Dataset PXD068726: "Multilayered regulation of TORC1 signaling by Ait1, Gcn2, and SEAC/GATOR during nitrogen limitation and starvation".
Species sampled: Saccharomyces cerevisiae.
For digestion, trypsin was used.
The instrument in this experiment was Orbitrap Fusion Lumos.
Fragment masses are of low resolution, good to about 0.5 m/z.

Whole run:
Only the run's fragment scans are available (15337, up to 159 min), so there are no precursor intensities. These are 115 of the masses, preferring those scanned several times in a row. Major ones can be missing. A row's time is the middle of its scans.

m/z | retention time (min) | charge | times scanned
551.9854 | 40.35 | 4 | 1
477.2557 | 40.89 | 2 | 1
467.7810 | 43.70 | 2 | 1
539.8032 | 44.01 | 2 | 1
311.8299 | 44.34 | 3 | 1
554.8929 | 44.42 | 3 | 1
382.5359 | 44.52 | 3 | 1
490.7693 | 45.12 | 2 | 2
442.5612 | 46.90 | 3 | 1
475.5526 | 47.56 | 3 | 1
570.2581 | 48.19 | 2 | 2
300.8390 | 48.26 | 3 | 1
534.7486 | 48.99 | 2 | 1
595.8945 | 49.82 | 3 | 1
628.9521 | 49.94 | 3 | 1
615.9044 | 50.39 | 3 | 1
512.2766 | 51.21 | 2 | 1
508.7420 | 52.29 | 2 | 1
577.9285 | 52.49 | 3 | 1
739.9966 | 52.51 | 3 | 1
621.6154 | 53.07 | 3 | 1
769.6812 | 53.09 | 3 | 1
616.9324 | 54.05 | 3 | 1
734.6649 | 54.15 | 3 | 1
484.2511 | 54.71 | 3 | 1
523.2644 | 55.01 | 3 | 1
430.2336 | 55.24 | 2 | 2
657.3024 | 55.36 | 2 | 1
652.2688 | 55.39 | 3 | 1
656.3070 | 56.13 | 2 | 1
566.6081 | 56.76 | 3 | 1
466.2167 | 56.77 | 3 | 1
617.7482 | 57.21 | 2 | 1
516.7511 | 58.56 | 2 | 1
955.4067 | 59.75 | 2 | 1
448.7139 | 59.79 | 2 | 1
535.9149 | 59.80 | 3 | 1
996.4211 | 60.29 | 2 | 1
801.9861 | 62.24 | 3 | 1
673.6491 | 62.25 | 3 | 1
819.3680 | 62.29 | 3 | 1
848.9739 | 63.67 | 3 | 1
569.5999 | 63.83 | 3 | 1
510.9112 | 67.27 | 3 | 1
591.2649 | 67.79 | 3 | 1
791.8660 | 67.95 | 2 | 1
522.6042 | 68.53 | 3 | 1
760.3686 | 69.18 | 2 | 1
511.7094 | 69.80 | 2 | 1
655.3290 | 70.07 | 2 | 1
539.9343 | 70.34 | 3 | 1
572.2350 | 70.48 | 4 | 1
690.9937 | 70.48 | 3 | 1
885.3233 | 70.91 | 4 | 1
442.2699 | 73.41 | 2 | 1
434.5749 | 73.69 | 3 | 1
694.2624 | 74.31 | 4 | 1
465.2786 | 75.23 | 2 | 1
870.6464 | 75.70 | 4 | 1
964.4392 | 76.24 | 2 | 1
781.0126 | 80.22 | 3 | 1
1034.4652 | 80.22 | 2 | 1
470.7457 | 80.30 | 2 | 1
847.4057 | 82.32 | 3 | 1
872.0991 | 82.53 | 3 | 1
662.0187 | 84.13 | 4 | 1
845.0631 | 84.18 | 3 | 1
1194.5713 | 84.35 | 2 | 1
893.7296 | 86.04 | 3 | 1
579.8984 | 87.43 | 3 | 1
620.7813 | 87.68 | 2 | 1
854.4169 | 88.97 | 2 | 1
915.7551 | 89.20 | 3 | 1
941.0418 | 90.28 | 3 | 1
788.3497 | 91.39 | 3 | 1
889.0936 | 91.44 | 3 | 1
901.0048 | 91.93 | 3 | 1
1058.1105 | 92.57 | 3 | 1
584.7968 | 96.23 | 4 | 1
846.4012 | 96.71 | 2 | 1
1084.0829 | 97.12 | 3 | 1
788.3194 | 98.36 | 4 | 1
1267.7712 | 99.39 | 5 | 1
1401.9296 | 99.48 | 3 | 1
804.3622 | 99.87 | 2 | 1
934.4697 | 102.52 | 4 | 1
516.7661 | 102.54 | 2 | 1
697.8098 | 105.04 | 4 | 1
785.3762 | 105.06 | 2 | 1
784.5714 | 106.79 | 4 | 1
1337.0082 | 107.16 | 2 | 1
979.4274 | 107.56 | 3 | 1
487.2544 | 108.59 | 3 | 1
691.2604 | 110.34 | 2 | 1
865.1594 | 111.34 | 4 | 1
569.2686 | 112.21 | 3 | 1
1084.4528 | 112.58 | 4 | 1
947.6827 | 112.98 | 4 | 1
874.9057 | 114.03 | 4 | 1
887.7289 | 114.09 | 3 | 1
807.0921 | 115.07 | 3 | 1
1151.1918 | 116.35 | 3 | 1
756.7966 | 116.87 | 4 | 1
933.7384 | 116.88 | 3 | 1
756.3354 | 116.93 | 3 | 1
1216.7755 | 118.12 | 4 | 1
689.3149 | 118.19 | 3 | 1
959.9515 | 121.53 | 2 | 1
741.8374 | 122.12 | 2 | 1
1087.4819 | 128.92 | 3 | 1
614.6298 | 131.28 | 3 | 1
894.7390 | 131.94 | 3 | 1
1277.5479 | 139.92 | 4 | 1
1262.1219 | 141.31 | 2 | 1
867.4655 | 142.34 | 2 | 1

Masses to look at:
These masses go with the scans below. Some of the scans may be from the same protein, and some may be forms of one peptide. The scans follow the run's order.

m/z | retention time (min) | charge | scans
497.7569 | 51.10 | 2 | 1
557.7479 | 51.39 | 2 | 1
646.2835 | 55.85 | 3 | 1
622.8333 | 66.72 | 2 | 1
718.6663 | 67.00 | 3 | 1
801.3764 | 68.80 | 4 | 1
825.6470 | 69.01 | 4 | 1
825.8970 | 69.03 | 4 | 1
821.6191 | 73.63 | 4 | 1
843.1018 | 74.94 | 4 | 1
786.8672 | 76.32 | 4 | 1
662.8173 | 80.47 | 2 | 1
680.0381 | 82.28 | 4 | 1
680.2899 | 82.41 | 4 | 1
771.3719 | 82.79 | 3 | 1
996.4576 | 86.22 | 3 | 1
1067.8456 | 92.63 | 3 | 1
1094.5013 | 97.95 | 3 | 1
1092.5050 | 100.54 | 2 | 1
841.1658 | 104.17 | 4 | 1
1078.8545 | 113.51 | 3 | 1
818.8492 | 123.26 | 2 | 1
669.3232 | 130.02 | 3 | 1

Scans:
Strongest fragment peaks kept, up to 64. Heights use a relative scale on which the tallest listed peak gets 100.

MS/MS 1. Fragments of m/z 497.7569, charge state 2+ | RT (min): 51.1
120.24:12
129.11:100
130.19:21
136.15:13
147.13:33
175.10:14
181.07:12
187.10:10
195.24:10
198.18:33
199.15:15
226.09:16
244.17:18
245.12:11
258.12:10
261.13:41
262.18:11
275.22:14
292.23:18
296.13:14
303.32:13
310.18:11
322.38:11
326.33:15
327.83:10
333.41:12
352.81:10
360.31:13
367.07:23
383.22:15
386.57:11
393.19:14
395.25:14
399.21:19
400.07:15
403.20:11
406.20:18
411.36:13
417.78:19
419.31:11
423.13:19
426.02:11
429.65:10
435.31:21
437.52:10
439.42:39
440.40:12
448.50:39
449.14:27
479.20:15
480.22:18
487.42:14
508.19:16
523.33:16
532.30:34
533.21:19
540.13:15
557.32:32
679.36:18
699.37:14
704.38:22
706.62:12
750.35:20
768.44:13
Proposed sequence: KS[Phospho]PDLINK (99%)
Peaks accounted for: 129.11: y1-H2O, 147.13: y1, 198.18: b2-H3PO4, 244.17: y2-NH3 or y4²⁺, 261.13: y2, 296.13: b2, 393.19: b3, 448.50: precursor-H3PO4²⁺, 487.42: y4, 508.19: b4, 523.33: b5-H3PO4, 699.37: y6, 750.35: b7-H3PO4, 768.44: y7-H3PO4

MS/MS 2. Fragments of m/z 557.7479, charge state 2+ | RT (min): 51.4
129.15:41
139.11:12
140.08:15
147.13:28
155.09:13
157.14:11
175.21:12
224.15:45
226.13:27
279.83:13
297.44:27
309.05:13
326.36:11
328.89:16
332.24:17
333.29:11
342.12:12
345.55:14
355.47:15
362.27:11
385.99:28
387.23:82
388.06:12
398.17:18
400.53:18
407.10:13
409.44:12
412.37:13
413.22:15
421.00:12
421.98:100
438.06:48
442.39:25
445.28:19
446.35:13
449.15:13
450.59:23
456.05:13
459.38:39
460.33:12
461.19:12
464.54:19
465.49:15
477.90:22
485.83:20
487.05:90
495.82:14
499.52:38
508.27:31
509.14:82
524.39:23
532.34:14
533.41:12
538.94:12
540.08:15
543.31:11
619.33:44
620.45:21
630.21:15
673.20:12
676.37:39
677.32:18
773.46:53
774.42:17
Proposed sequence: SSS[Phospho]PGSSLGQK (90%); alternatively SS[Phospho]SPGSSLGQK (5%); alternatively S[Phospho]SSPGSSLGQK (5%)
The peaks do not settle the modification site.
Fragments explained for the leading candidate: 129.15: y1-H2O, 147.13: y1, 157.14: b2-H2O, 175.21: b2, 332.24: y3, 342.12: b3, 387.23: y8²⁺, 398.17: b5-H3PO4, 421.98: y9-H3PO4²⁺, 445.28: y4, 509.14: precursor-H3PO4²⁺, 532.34: y5, 619.33: y6, 620.45: y6 13C, 676.37: y7, 677.32: y7 13C, 773.46: y8, 774.42: y8 13C

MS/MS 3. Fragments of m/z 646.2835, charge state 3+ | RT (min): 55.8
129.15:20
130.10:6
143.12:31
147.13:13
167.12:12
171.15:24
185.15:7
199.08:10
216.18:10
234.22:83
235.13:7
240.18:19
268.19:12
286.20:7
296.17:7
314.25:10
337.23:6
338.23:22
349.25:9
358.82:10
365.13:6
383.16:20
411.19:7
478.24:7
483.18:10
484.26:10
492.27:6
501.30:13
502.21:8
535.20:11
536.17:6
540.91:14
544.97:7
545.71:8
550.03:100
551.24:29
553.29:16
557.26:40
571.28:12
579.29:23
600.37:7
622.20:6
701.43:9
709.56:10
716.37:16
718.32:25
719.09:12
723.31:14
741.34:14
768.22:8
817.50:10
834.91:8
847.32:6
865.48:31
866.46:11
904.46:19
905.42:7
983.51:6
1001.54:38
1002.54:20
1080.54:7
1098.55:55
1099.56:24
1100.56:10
Proposed sequence: AVS[Phospho]PTDSTPPSTHTEDSK (99%)
Peaks accounted for: 129.15: y1-H2O, 143.12: a2, 147.13: y1, 171.15: b2, 216.18: y2-H2O, 234.22: y2, 240.18: b3-H3PO4, 337.23: b4-H3PO4, 338.23: b3, 349.25: y3, 358.82: y6²⁺, 478.24: y4, 492.27: y9-H2O²⁺, 501.30: y9²⁺, 540.91: y10-H2O²⁺, 550.03: y10²⁺, 553.29: b6-H3PO4, 557.26: y16-H3PO4³⁺, 579.29: y5, 600.37: y11²⁺, 701.43: y13²⁺, 716.37: y6, 741.34: b8-H3PO4, 817.50: y7, 834.91: y16-H3PO4²⁺, 847.32: b17-H3PO4²⁺, 904.46: y8, 905.42: y8 13C, 983.51: y9-H2O, 1001.54: y9, 1002.54: y9 13C, 1080.54: y10-H2O, 1098.55: y10, 1099.56: y10 13C

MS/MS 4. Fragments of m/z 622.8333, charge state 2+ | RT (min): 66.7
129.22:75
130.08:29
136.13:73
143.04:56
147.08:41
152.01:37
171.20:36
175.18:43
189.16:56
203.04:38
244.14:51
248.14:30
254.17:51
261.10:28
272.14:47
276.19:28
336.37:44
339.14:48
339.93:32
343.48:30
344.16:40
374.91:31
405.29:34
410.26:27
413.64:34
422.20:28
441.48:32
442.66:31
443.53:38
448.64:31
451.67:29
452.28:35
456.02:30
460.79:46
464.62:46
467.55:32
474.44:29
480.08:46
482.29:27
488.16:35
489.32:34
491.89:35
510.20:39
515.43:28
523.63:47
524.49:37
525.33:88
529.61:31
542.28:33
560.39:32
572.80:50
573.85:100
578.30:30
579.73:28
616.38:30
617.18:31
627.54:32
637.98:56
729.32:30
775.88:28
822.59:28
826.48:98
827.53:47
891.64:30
Proposed sequence: STTEPIQLNNK (99%)
Peaks accounted for: 147.08: y1, 189.16: b2, 261.10: y2, 272.14: b3-H2O, 488.16: y4, 579.73: y10²⁺, 616.38: y5, 729.32: y6, 826.48: y7, 827.53: y7 13C

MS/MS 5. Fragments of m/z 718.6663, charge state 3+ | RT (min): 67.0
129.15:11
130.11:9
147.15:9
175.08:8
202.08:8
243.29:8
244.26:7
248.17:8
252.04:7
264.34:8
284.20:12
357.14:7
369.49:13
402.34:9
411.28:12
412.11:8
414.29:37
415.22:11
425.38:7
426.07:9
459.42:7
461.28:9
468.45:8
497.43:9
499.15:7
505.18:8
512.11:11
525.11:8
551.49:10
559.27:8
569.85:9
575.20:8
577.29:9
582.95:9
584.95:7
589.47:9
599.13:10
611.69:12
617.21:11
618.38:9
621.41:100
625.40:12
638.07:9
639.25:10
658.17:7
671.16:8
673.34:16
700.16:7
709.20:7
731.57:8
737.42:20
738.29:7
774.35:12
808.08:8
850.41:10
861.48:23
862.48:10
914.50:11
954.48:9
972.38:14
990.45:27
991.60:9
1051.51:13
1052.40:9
Proposed sequence: RSST[Phospho]PQISNIESTGSGGMHK (55%); alternatively RSS[Phospho]TPQISNIESTGSGGMHK (35%); alternatively RS[Phospho]STPQISNIESTGSGGMHK (10%)
The peaks do not settle the modification site.
Fragments explained for the leading candidate: 129.15: a1 or y1-H2O, 147.15: y1, 284.20: y2, 414.29: b4-H3PO4, 415.22: y3, 582.95: b10²⁺, 673.34: y7, 737.42: b6, 738.29: b6 13C, 774.35: y8, 850.41: b7, 861.48: y9, 862.48: y9 13C, 990.45: y10, 991.60: y10 13C, 1051.51: b9, 1052.40: b9 13C

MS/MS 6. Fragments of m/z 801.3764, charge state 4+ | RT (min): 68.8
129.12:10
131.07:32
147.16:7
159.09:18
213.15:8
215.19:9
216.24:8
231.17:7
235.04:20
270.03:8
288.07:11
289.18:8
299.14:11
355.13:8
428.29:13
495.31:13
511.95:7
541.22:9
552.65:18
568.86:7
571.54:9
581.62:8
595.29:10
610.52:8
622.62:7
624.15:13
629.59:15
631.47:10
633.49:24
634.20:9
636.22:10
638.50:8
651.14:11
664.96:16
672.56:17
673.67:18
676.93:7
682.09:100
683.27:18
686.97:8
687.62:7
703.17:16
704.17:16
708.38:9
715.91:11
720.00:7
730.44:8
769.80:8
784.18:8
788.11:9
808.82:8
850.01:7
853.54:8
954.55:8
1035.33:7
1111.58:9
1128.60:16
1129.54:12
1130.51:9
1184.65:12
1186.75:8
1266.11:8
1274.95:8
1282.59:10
Proposed sequence: SAGTEISSSES[Phospho]PDKATPDPHSNSTIAGHTLK (30%); alternatively SAGTEISSSESPDKAT[Phospho]PDPHSNSTIAGHTLK (25%); alternatively SAGT[Phospho]EISSSESPDKATPDPHSNSTIAGHTLK (15%); alternatively SAGTEISSS[Phospho]ESPDKATPDPHSNSTIAGHTLK (5%)
The peaks do not settle the modification site.
Fragments explained for the leading candidate: 129.12: y1-H2O, 131.07: a2, 147.16: y1, 159.09: b2, 299.14: b4-H2O, 428.29: b5-H2O, 541.22: b6-H2O, 633.49: y12²⁺, 682.09: y13²⁺, 788.11: y15²⁺, 1111.58: y11-NH3, 1128.60: y11, 1129.54: y11 13C, 1186.75: y23-H3PO4²⁺

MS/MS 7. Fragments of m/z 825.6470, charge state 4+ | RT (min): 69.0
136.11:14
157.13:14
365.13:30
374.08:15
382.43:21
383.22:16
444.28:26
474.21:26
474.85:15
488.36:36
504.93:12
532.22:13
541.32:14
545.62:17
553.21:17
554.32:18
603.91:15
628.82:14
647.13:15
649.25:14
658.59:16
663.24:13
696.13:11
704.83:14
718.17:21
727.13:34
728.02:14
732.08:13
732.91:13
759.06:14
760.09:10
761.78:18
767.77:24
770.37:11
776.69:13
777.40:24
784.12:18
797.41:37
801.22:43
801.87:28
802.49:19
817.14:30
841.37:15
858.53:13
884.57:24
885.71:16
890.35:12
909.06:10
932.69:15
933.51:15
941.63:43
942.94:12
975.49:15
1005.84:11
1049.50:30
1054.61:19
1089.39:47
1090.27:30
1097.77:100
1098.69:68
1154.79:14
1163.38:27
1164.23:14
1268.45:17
Proposed sequence: RRS[Phospho]PSTPIMPSQNSNNSSSTSAIRPNNYR (65%); alternatively RRSPST[Phospho]PIMPSQNSNNSSSTSAIRPNNYR (25%); alternatively RRSPS[Phospho]TPIMPSQNSNNSSSTSAIRPNNYR (10%)
The peaks do not settle the modification site.
Fragments explained for the leading candidate: 136.11: imm(Y), 157.13: y1-H2O or b2²⁺, 488.36: b8²⁺, 504.93: b9-H3PO4²⁺, 663.24: y5, 727.13: y13²⁺, 784.12: y14²⁺, 801.22: precursor-H3PO4⁴⁺, 841.37: y15²⁺, 858.53: b15-H2O²⁺, 884.57: y16²⁺, 932.69: y7 or y17-H2O²⁺, 941.63: y17²⁺, 975.49: b8, 1005.84: y18²⁺ or b19-H3PO4²⁺, 1097.77: y20²⁺, 1163.38: y21²⁺, 1268.45: y23²⁺

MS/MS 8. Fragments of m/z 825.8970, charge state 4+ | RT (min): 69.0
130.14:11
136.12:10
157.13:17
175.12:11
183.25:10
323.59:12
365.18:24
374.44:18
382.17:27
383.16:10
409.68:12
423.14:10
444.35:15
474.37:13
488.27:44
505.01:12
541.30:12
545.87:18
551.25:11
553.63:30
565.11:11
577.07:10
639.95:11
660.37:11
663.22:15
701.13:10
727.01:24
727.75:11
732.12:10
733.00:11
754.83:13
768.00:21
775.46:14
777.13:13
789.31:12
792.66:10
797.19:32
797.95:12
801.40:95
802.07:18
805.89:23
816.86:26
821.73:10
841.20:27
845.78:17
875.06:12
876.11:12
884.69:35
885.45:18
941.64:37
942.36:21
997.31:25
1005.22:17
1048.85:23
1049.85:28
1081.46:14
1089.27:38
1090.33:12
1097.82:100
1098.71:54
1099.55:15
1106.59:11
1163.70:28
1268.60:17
Proposed sequence: RRS[Phospho]PSTPIMPSQNSNNSSSTSAIRPNNYR isolated at M+1 (75%); alternatively RRSPST[Phospho]PIMPSQNSNNSSSTSAIRPNNYR isolated at M+1 (15%); alternatively RRSPS[Phospho]TPIMPSQNSNNSSSTSAIRPNNYR isolated at M+1 (5%)
The peaks do not settle the modification site.
Fragments explained for the leading candidate: 136.12: imm(Y), 157.13: y1-H2O or b2²⁺, 175.12: y1, 382.17: b3-H3PO4, 488.27: b8²⁺, 505.01: b9-H3PO4²⁺, 553.63: b10-H3PO4²⁺ or b9²⁺, 577.07: b4, 663.22: y5, 727.01: y13²⁺, 801.40: precursor-H3PO4⁴⁺, 841.20: y15²⁺, 884.69: y16²⁺, 941.64: y17²⁺, 1048.85: y19²⁺ or y28³⁺, 1097.82: y20²⁺, 1106.59: b9, 1268.60: y23²⁺

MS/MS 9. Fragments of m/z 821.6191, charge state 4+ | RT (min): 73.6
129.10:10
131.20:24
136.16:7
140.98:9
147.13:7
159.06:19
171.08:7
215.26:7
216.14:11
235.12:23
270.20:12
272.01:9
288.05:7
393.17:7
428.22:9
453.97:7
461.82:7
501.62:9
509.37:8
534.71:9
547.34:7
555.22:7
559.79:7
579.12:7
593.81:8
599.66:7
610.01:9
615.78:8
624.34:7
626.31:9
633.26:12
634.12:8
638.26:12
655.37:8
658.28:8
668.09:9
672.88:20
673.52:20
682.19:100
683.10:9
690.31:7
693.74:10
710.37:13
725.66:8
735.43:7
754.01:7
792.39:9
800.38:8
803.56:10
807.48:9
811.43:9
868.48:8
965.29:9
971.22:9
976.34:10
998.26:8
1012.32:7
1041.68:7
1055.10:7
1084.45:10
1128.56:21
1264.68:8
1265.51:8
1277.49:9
Proposed sequence: SAGTEISSSES[Phospho]PDKAT[Phospho]PDPHSNSTIAGHTLK isolated at M+1 (20%); alternatively SAGTEIS[Phospho]SSESPDKAT[Phospho]PDPHSNSTIAGHTLK isolated at M+1 (10%); alternatively SAGTEISS[Phospho]SESPDKAT[Phospho]PDPHSNSTIAGHTLK isolated at M+1 (10%); alternatively SAGTEIS[Phospho]SSES[Phospho]PDKATPDPHSNSTIAGHTLK isolated at M+1 (5%)
The peaks do not settle the modification site.
Fragments explained for the leading candidate: 129.10: y1-H2O, 140.98: b2-H2O, 147.13: y1, 159.06: b2, 216.14: b3, 428.22: b5-H2O, 555.22: y5, 626.31: y6, 633.26: y12²⁺, 682.19: y13²⁺, 792.39: a9, 1041.68: y10, 1084.45: y20²⁺, 1128.56: y11, 1265.51: y12

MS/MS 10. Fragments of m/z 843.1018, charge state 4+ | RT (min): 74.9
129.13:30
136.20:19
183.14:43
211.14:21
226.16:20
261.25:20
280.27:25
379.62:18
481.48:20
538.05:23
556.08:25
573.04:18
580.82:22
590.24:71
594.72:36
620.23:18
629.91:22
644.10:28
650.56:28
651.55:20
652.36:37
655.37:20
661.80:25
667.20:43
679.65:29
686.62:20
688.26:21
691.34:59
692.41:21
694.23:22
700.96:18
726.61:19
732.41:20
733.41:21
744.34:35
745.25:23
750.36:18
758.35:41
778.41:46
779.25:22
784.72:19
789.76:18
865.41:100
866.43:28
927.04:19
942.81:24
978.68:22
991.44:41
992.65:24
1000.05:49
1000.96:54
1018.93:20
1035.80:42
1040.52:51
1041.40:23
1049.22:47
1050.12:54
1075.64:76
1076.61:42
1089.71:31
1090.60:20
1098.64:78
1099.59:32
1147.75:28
Proposed sequence: DFRHSDS[Phospho]YS[Phospho]ENETNHTNVPISSTGGTNNK isolated at M+1 (20%); alternatively DFRHSDS[Phospho]Y[Phospho]SENETNHTNVPISSTGGTNNK isolated at M+1 (10%); alternatively DFRHSDSY[Phospho]S[Phospho]ENETNHTNVPISSTGGTNNK isolated at M+1 (10%); alternatively DFRHSDSYS[Phospho]ENET[Phospho]NHTNVPISSTGGTNNK isolated at M+1 (10%)
The peaks do not settle the modification site.
Fragments explained for the leading candidate: 129.13: y1-H2O, 136.20: imm(Y), 261.25: y2, 379.62: b6²⁺, 590.24: y6, 691.34: y7, 692.41: y7 13C, 700.96: b11-H3PO4²⁺, 758.35: b6, 778.41: y8, 779.25: y8 13C, 865.41: y9, 866.43: y9 13C, 927.04: y18-H2O²⁺ or b23³⁺, 1075.64: y11, 1076.61: y11 13C, 1098.64: b18-H3PO4²⁺, 1147.75: b18²⁺

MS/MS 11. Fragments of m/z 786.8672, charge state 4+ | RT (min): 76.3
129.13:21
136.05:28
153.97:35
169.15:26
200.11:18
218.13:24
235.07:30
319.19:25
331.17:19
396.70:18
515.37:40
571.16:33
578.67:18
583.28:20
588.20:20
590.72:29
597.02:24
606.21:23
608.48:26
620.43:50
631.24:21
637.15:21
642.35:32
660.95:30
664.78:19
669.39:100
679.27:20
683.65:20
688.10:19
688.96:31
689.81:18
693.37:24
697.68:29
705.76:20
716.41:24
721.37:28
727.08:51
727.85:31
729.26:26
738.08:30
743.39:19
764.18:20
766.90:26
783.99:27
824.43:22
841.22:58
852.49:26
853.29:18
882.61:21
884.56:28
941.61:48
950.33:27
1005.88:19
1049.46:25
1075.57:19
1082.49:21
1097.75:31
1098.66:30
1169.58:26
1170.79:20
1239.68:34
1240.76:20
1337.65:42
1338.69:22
Proposed sequence: RS[Phospho]PSTPIMPSQNSNNSSSTSAIRPN[Deamidated]NYR (35%); alternatively RS[Phospho]PSTPIMPSQNSNNSSSTSAIRPNN[Deamidated]YR (20%); alternatively RS[Phospho]PSTPIMPSQNSN[Deamidated]NSSSTSAIRPNNYR (10%); alternatively RS[Phospho]PSTPIMPSQN[Deamidated]SNNSSSTSAIRPNNYR (10%)
Fragments explained for the leading candidate: 129.13: a1, 136.05: imm(Y), 597.02: y10²⁺, 683.65: b13-H3PO4²⁺ or y12²⁺, 688.96: b12²⁺, 721.37: b7-H3PO4, 841.22: y15²⁺ or b16-H3PO4²⁺, 852.49: b8-H3PO4, 884.56: b17-H3PO4²⁺, 950.33: b8, 1005.88: y18²⁺, 1049.46: y19²⁺, 1097.75: b21-H2O²⁺ or y20²⁺

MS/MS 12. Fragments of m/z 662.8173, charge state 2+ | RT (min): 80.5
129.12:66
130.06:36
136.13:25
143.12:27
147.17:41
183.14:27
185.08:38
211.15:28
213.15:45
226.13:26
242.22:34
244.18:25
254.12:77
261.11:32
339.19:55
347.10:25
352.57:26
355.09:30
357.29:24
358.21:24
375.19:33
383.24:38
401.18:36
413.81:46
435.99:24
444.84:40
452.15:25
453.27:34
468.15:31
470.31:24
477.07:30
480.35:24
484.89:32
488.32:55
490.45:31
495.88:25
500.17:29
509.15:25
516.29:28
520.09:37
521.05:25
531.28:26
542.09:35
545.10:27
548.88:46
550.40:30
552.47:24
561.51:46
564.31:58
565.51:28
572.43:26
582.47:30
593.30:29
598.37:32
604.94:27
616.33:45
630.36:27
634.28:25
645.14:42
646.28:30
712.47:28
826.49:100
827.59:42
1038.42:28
Relative to scan 4, this peptide measures about 79.97 Da heavier. The peaks in common include that scan's y1, y2, y4, y5 and y7.
Proposed sequence: STT[Phospho]EPIQLNNK (55%); alternatively S[Phospho]TTEPIQLNNK (25%); alternatively ST[Phospho]TEPIQLNNK (15%)
The peaks do not settle the modification site.
Fragments explained for the leading candidate: 129.12: y1-H2O, 147.17: y1, 244.18: y2-NH3, 261.11: y2, 357.29: y3-H2O, 358.21: y3-NH3, 375.19: y3, 401.18: b4-H3PO4, 413.81: y7²⁺, 470.31: y4-H2O, 488.32: y4, 616.33: y5, 712.47: y6-NH3, 826.49: y7, 827.59: y7 13C

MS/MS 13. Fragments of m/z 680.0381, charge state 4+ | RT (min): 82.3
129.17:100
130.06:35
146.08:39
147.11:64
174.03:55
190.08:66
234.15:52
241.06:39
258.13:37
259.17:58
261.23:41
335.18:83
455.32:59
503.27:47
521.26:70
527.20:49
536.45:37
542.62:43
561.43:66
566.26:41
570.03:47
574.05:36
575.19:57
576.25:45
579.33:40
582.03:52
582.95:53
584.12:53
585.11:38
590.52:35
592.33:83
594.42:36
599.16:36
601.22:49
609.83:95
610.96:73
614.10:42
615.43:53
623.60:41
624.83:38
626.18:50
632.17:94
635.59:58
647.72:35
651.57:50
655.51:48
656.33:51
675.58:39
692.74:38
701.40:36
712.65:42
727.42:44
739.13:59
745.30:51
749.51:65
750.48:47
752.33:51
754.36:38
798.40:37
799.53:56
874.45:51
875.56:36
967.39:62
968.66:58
Proposed sequence: MESQQLS[Phospho]QHS[Phospho]PISHGSAC[Carbamidomethyl]ASVTSK (35%); alternatively MES[Phospho]QQLSQHS[Phospho]PISHGSAC[Carbamidomethyl]ASVTSK (25%); alternatively MES[Phospho]QQLS[Phospho]QHSPISHGSAC[Carbamidomethyl]ASVTSK (15%); alternatively MESQQLSQHS[Phospho]PIS[Phospho]HGSAC[Carbamidomethyl]ASVTSK (15%)
The peaks do not settle the modification site.
Fragments explained for the leading candidate: 147.11: y1, 234.15: y2, 335.18: y3, 521.26: y5, 592.33: y6, 655.51: precursor-H3PO4⁴⁺, 675.58: precursor-H2O⁴⁺, 701.40: y14²⁺, 752.33: y7, 967.39: y10

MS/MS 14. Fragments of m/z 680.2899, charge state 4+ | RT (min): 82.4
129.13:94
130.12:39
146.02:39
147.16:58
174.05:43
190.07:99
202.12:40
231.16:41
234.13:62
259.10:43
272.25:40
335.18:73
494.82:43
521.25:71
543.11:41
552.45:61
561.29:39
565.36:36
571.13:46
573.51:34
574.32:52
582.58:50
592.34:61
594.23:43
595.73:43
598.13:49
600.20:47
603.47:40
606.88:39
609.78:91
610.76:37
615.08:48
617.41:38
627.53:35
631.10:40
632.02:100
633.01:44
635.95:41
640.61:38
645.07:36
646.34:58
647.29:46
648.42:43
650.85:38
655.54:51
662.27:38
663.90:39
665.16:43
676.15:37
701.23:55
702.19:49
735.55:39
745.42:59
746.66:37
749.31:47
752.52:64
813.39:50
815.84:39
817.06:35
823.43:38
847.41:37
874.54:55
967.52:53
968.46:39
Proposed sequence: MES[Phospho]QQLSQHS[Phospho]PISHGSAC[Carbamidomethyl]ASVTSK isolated at M+1 (45%); alternatively MESQQLS[Phospho]QHS[Phospho]PISHGSAC[Carbamidomethyl]ASVTSK isolated at M+1 (25%); alternatively MES[Phospho]QQLS[Phospho]QHSPISHGSAC[Carbamidomethyl]ASVTSK isolated at M+1 (15%); alternatively MESQQLSQHS[Phospho]PIS[Phospho]HGSAC[Carbamidomethyl]ASVTSK isolated at M+1 (5%)
The peaks do not settle the modification site.
Fragments explained for the leading candidate: 129.13: y1-H2O, 147.16: y1, 234.13: y2, 335.18: y3, 521.25: y5, 592.34: y6, 655.54: precursor-H3PO4⁴⁺, 752.52: y7, 823.43: y8, 967.52: y10, 968.46: y10 13C

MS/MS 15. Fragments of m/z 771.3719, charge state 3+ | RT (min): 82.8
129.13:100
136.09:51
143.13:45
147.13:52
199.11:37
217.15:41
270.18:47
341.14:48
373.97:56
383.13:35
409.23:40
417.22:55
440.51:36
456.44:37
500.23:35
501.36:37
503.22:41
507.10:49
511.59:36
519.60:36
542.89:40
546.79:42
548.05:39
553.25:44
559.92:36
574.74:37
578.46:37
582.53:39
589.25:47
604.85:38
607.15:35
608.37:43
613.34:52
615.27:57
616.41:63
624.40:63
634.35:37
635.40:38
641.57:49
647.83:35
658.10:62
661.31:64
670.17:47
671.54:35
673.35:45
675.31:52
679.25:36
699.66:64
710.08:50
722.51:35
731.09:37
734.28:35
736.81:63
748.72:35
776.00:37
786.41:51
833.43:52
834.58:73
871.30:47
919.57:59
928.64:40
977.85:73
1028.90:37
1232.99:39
Proposed sequence: AASEPN[Deamidated]GLQLAS[Phospho]ATSPTSSSARK (90%)
Peaks accounted for: 129.13: y1-H2O, 143.13: b2, 147.13: y1, 546.79: y11²⁺, 635.40: y6, 722.51: y14²⁺, 786.41: y15²⁺, 833.43: y8, 871.30: y17²⁺, 977.85: y19²⁺

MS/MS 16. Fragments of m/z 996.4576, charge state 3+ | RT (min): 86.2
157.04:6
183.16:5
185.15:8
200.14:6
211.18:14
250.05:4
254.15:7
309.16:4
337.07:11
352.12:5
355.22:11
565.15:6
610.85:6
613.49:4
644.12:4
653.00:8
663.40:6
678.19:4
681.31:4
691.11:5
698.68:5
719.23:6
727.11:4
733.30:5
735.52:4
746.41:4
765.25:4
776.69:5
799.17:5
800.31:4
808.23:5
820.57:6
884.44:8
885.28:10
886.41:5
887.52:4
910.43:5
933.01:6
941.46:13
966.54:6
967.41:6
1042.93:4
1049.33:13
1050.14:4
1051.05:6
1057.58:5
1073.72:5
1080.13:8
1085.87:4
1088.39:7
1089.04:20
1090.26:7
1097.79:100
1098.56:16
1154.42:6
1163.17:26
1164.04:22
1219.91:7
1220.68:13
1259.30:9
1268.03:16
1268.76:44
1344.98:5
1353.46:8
Proposed sequence: SPS[Phospho]TPIMPSQNSNNSSSTSAIRPNNYR (45%); alternatively SPST[Phospho]PIMPSQNSNNSSSTSAIRPNNYR (30%); alternatively S[Phospho]PSTPIMPSQNSNNSSSTSAIRPNNYR (25%)
The peaks do not settle the modification site.
Fragments explained for the leading candidate: 185.15: b2, 254.15: b3-H3PO4, 352.12: b3, 355.22: b4-H3PO4, 727.11: y13²⁺, 884.44: y16²⁺, 941.46: y17²⁺, 1049.33: y19²⁺, 1097.79: y20²⁺, 1163.17: b22²⁺ or y21²⁺, 1220.68: b11, 1259.30: y23-H2O²⁺, 1268.03: y23²⁺, 1268.76: b24²⁺, 1353.46: y25-H3PO4²⁺

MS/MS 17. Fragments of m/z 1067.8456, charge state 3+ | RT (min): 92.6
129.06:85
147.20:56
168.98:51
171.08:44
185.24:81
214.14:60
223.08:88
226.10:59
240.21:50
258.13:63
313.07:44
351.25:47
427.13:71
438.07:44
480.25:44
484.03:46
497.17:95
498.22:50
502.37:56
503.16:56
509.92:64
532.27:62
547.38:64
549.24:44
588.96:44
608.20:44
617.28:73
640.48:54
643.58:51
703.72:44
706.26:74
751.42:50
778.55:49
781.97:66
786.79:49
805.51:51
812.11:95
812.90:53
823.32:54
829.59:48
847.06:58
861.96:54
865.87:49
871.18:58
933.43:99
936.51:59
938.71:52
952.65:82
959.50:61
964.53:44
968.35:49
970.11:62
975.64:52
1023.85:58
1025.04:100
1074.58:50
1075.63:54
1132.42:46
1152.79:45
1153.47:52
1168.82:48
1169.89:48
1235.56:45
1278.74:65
Proposed sequence: QLGNT[Phospho]SSVANTPSEIPDAHKAEQEDIIEK (40%); alternatively QLGNTS[Phospho]SVANTPSEIPDAHKAEQEDIIEK (25%); alternatively QLGNTSS[Phospho]VANTPSEIPDAHKAEQEDIIEK (20%)
The peaks do not settle the modification site.
Fragments explained for the leading candidate: 129.06: y1-H2O, 147.20: y1, 214.14: a2, 502.37: y4, 617.28: y5, 812.11: y14²⁺, 933.43: y16²⁺, 1025.04: y18²⁺, 1074.58: y9, 1075.63: y19²⁺, 1132.42: y20²⁺, 1153.47: b11

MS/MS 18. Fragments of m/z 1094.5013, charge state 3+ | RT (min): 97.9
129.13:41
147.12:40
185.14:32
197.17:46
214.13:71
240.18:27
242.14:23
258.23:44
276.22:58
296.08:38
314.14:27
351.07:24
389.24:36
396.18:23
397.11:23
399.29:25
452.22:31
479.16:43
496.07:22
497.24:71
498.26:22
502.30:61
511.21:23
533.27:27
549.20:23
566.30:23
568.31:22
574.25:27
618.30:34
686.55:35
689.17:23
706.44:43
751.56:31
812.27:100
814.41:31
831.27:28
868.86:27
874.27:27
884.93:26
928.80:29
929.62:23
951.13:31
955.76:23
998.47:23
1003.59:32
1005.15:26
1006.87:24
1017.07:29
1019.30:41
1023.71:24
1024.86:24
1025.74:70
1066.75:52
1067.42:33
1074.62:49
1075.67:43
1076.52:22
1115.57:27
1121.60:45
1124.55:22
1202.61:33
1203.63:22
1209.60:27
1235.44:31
Proposed sequence: QLGNTS[Phospho]SVANT[Phospho]PSEIPDAHKAEQEDIIEK (35%); alternatively QLGNTSS[Phospho]VANT[Phospho]PSEIPDAHKAEQEDIIEK (30%); alternatively QLGNTS[Phospho]S[Phospho]VANTPSEIPDAHKAEQEDIIEK (20%)
The peaks do not settle the modification site.
Fragments explained for the leading candidate: 129.13: y1-H2O, 147.12: y1, 214.13: a2, 242.14: b2, 276.22: y2, 389.24: y3, 396.18: b4-NH3, 497.24: b5-NH3, 498.26: b5-NH3 13C, 502.30: y4, 812.27: y14²⁺, 868.86: y15²⁺, 1003.59: y8, 1066.75: y19-H3PO4²⁺, 1074.62: y9, 1075.67: y9 13C, 1115.57: y19²⁺, 1202.61: y10, 1203.63: y10 13C

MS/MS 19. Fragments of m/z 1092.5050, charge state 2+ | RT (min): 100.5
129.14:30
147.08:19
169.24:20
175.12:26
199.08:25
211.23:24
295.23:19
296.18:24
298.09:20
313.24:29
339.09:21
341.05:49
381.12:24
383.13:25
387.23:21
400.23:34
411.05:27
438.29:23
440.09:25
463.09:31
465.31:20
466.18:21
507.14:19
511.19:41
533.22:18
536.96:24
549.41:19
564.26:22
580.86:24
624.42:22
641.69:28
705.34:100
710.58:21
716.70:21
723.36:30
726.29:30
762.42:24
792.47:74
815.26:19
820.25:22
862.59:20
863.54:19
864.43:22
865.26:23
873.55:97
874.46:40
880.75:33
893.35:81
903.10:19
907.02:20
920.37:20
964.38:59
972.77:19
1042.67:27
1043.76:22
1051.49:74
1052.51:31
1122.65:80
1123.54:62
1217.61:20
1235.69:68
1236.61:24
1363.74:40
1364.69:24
Proposed sequence: AAS[Phospho]EPN[Deamidated]GLQLASATSPTSSSAR (90%)
Peaks accounted for: 175.12: y1, 341.05: b4-H3PO4, 411.05: a4, 438.29: b5-H3PO4, 507.14: y5, 705.34: y7, 723.36: b8-H3PO4, 792.47: y8, 873.55: y18²⁺, 893.35: y9, 964.38: y10 or b10-H3PO4, 972.77: y20-H3PO4²⁺, 1051.49: y11, 1052.51: y11 13C, 1122.65: y12, 1123.54: y12 13C, 1217.61: y13-H2O, 1235.69: y13, 1236.61: y13 13C, 1363.74: y14, 1364.69: y14 13C

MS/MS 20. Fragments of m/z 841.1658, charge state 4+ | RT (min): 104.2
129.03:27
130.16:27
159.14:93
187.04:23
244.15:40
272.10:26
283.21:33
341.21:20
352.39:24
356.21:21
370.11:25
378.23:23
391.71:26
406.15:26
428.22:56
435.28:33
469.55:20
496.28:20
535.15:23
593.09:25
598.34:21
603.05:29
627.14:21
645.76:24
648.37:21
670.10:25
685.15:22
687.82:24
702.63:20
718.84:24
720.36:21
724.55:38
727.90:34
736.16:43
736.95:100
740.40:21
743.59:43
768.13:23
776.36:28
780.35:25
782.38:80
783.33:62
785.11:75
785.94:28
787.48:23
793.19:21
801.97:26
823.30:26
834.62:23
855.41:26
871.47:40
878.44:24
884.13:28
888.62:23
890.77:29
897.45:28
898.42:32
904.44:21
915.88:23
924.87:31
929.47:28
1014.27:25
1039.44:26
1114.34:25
Proposed sequence: KTSGS[Phospho]SNINDKIPGQSVPPPNSFFPQEPSPK (25%); alternatively KTS[Phospho]GSSNINDKIPGQSVPPPNSFFPQEPSPK (25%); alternatively KTSGSS[Phospho]NINDKIPGQSVPPPNSFFPQEPSPK (25%); alternatively KT[Phospho]SGSSNINDKIPGQSVPPPNSFFPQEPSPK (20%)
The peaks do not settle the modification site.
Fragments explained for the leading candidate: 129.03: y1-H2O, 159.14: b3²⁺, 244.15: y2, 356.21: b4-H2O, 391.71: y7²⁺, 428.22: y4, 685.15: y6, 687.82: y12²⁺, 740.40: b14²⁺, 782.38: y7, 785.11: y14²⁺, 834.62: y15²⁺, 855.41: b8, 871.47: b9-H3PO4, 878.44: y16²⁺, 888.62: b17-H2O²⁺, 897.45: b17²⁺ or b18-H3PO4²⁺, 929.47: y8

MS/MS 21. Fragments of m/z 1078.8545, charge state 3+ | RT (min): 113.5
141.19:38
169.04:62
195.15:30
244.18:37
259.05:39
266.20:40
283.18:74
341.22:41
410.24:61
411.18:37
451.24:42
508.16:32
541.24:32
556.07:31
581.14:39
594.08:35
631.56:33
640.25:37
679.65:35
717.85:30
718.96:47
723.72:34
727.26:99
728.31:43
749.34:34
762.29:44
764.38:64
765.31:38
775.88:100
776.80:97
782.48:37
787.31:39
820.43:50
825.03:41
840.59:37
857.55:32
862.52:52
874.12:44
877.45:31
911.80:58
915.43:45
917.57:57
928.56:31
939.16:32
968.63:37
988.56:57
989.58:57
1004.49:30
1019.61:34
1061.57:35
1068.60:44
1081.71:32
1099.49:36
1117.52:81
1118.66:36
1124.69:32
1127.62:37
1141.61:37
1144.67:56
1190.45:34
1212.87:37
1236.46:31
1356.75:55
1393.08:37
Proposed sequence: TSGSSNINDKIPGQSVPPPNSFFPQEPS[Phospho]PK isolated at M+1 (90%)
Peaks accounted for: 244.18: y2, 410.24: y4-H3PO4, 508.16: y4, 764.38: y7-H3PO4, 862.52: y7, 939.16: b19²⁺ or y25³⁺, 1004.49: b10, 1117.52: b11, 1118.66: b11 13C, 1356.75: y12-H3PO4

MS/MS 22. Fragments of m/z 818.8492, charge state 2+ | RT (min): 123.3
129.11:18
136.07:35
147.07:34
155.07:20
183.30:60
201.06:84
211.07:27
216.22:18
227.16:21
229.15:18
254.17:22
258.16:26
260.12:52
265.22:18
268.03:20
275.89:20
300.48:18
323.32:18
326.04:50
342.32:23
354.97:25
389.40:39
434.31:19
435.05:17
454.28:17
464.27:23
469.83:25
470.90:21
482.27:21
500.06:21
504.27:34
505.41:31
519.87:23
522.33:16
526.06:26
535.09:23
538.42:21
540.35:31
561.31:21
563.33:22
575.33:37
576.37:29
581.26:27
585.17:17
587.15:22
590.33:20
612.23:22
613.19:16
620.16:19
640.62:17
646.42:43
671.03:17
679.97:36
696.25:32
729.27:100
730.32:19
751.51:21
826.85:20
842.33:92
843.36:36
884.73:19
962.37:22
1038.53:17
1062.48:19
Proposed sequence: EVDS[Phospho]SVIT[Phospho]AADELK (75%); alternatively EVDSS[Phospho]VIT[Phospho]AADELK (20%)
The peaks do not settle the modification site.
Fragments explained for the leading candidate: 129.11: y1-H2O, 147.07: y1, 201.06: a2, 211.07: b2-H2O, 229.15: b2, 260.12: y2, 326.04: b3-H2O, 389.40: y3, 500.06: b5-H3PO4, 504.27: y4, 575.33: y5, 646.42: y6, 729.27: y7-H3PO4, 730.32: y7-H3PO4 13C, 842.33: y8-H3PO4, 843.36: y8-H3PO4 13C, 1062.48: b9

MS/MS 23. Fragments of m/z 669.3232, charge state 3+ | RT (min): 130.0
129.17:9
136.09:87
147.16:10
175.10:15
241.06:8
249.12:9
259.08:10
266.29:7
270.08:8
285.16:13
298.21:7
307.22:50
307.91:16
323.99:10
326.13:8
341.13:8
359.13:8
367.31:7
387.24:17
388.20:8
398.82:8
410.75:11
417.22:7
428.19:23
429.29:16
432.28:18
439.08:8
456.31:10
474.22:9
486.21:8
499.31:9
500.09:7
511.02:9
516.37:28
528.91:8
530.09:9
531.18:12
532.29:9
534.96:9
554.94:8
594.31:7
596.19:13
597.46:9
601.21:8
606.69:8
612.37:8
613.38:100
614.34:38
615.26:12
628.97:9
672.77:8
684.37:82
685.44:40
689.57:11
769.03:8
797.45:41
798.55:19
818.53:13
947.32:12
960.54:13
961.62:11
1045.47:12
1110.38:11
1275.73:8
Proposed sequence: T[Phospho]NSFVGTEEYIAPEVIR isolated at M+1 (85%); alternatively TNS[Phospho]FVGTEEYIAPEVIR isolated at M+1 (10%)
The peaks do not settle the modification site.
Fragments explained for the leading candidate: 136.09: imm(Y), 175.10: y1, 266.29: b5-H3PO4²⁺, 270.08: y2-H2O, 285.16: b3-H3PO4, 307.22: y5²⁺, 387.24: y3, 474.22: b9-H3PO4²⁺, 499.31: y4-NH3, 516.37: y4, 530.09: b4, 531.18: b5-H3PO4, 612.37: b11-H3PO4²⁺, 613.38: y5, 614.34: y5 13C, 684.37: y6, 685.44: y6 13C, 797.45: y7, 798.55: y7 13C, 947.32: b9-H3PO4, 960.54: y8, 1045.47: b9, 1110.38: b10-H3PO4

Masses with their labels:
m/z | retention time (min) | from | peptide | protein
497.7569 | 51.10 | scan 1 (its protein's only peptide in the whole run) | KS[Phospho]PDLINK | PUS9 (rests on one peptide)
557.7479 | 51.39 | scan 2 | SSS[Phospho]PGSSLGQK (site uncertain) | TFC6
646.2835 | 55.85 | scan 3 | AVS[Phospho]PTDSTPPSTHTEDSK | TY1B-DR6 (or a close relative)
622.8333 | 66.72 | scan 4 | STTEPIQLNNK | TY1B-DR6 (or a close relative)
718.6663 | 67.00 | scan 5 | RSST[Phospho]PQISNIESTGSGGMHK (site uncertain) | TY1B-DR6 (or a close relative)
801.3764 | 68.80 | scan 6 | SAGTEISSSES[Phospho]PDKATPDPHSNSTIAGHTLK (only a guess) | SPP41, if the peptide is right
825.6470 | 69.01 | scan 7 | RRS[Phospho]PSTPIMPSQNSNNSSSTSAIRPNNYR (site uncertain) | FPK1
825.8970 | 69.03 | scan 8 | RRS[Phospho]PSTPIMPSQNSNNSSSTSAIRPNNYR isolated at M+1 (site uncertain) | FPK1
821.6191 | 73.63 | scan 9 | SAGTEISSSES[Phospho]PDKAT[Phospho]PDPHSNSTIAGHTLK isolated at M+1 (only a guess) | SPP41, if the peptide is right
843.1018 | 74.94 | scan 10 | DFRHSDS[Phospho]YS[Phospho]ENETNHTNVPISSTGGTNNK isolated at M+1 (only a guess) | TY1B-DR6 (or a close relative), if the peptide is right
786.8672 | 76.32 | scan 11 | RS[Phospho]PSTPIMPSQNSNNSSSTSAIRPN[Deamidated]NYR (only a guess) | FPK1, if the peptide is right
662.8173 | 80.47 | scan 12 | STT[Phospho]EPIQLNNK (site uncertain) | TY1B-DR6 (or a close relative)
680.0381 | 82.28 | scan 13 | MESQQLS[Phospho]QHS[Phospho]PISHGSAC[Carbamidomethyl]ASVTSK (site uncertain) | TY1B-DR6 (or a close relative)
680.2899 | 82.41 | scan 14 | MES[Phospho]QQLSQHS[Phospho]PISHGSAC[Carbamidomethyl]ASVTSK isolated at M+1 (site uncertain) | TY1B-DR6 (or a close relative)
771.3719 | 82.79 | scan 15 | AASEPN[Deamidated]GLQLAS[Phospho]ATSPTSSSARK | FPK1
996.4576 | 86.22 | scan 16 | SPS[Phospho]TPIMPSQNSNNSSSTSAIRPNNYR (site uncertain) | FPK1
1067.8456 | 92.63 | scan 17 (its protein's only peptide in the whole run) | QLGNT[Phospho]SSVANTPSEIPDAHKAEQEDIIEK (site uncertain) | SWI3 (rests on one peptide)
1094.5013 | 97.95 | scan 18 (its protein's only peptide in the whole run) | QLGNTS[Phospho]SVANT[Phospho]PSEIPDAHKAEQEDIIEK (only a guess) | SWI3, if the peptide is right (rests on one peptide)
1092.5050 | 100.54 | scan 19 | AAS[Phospho]EPN[Deamidated]GLQLASATSPTSSSAR | FPK1
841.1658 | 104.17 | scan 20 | KTSGS[Phospho]SNINDKIPGQSVPPPNSFFPQEPSPK (site uncertain) | FPK1
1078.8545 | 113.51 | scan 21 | TSGSSNINDKIPGQSVPPPNSFFPQEPS[Phospho]PK isolated at M+1 | FPK1
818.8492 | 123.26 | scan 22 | EVDS[Phospho]SVIT[Phospho]AADELK (site uncertain) | MTC5
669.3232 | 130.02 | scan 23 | T[Phospho]NSFVGTEEYIAPEVIR isolated at M+1 (site uncertain) | FPK1 (or a close relative)

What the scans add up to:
- Scans 3, 4, 5, 12, 13 and 14: 4 peptides of Transposon Ty1-DR6 Gag-Pol polyprotein (TY1B-DR6, P0C2I3). These scans cover residues 1-24, 420-430, 958-975 and 1003-1022 of its 1755 residues. Each could also come from a close relative. Scan 10 may belong here too.
- Scans 7, 8, 15, 16, 19, 20, 21 and 23: 7 peptides of Flippase kinase 1 (FPK1, P53739). These scans cover residues 196-224, 412-464 and 674-690 of its 893 residues. 1 of the peptides could also come from a close relative. Scan 11 may belong here too.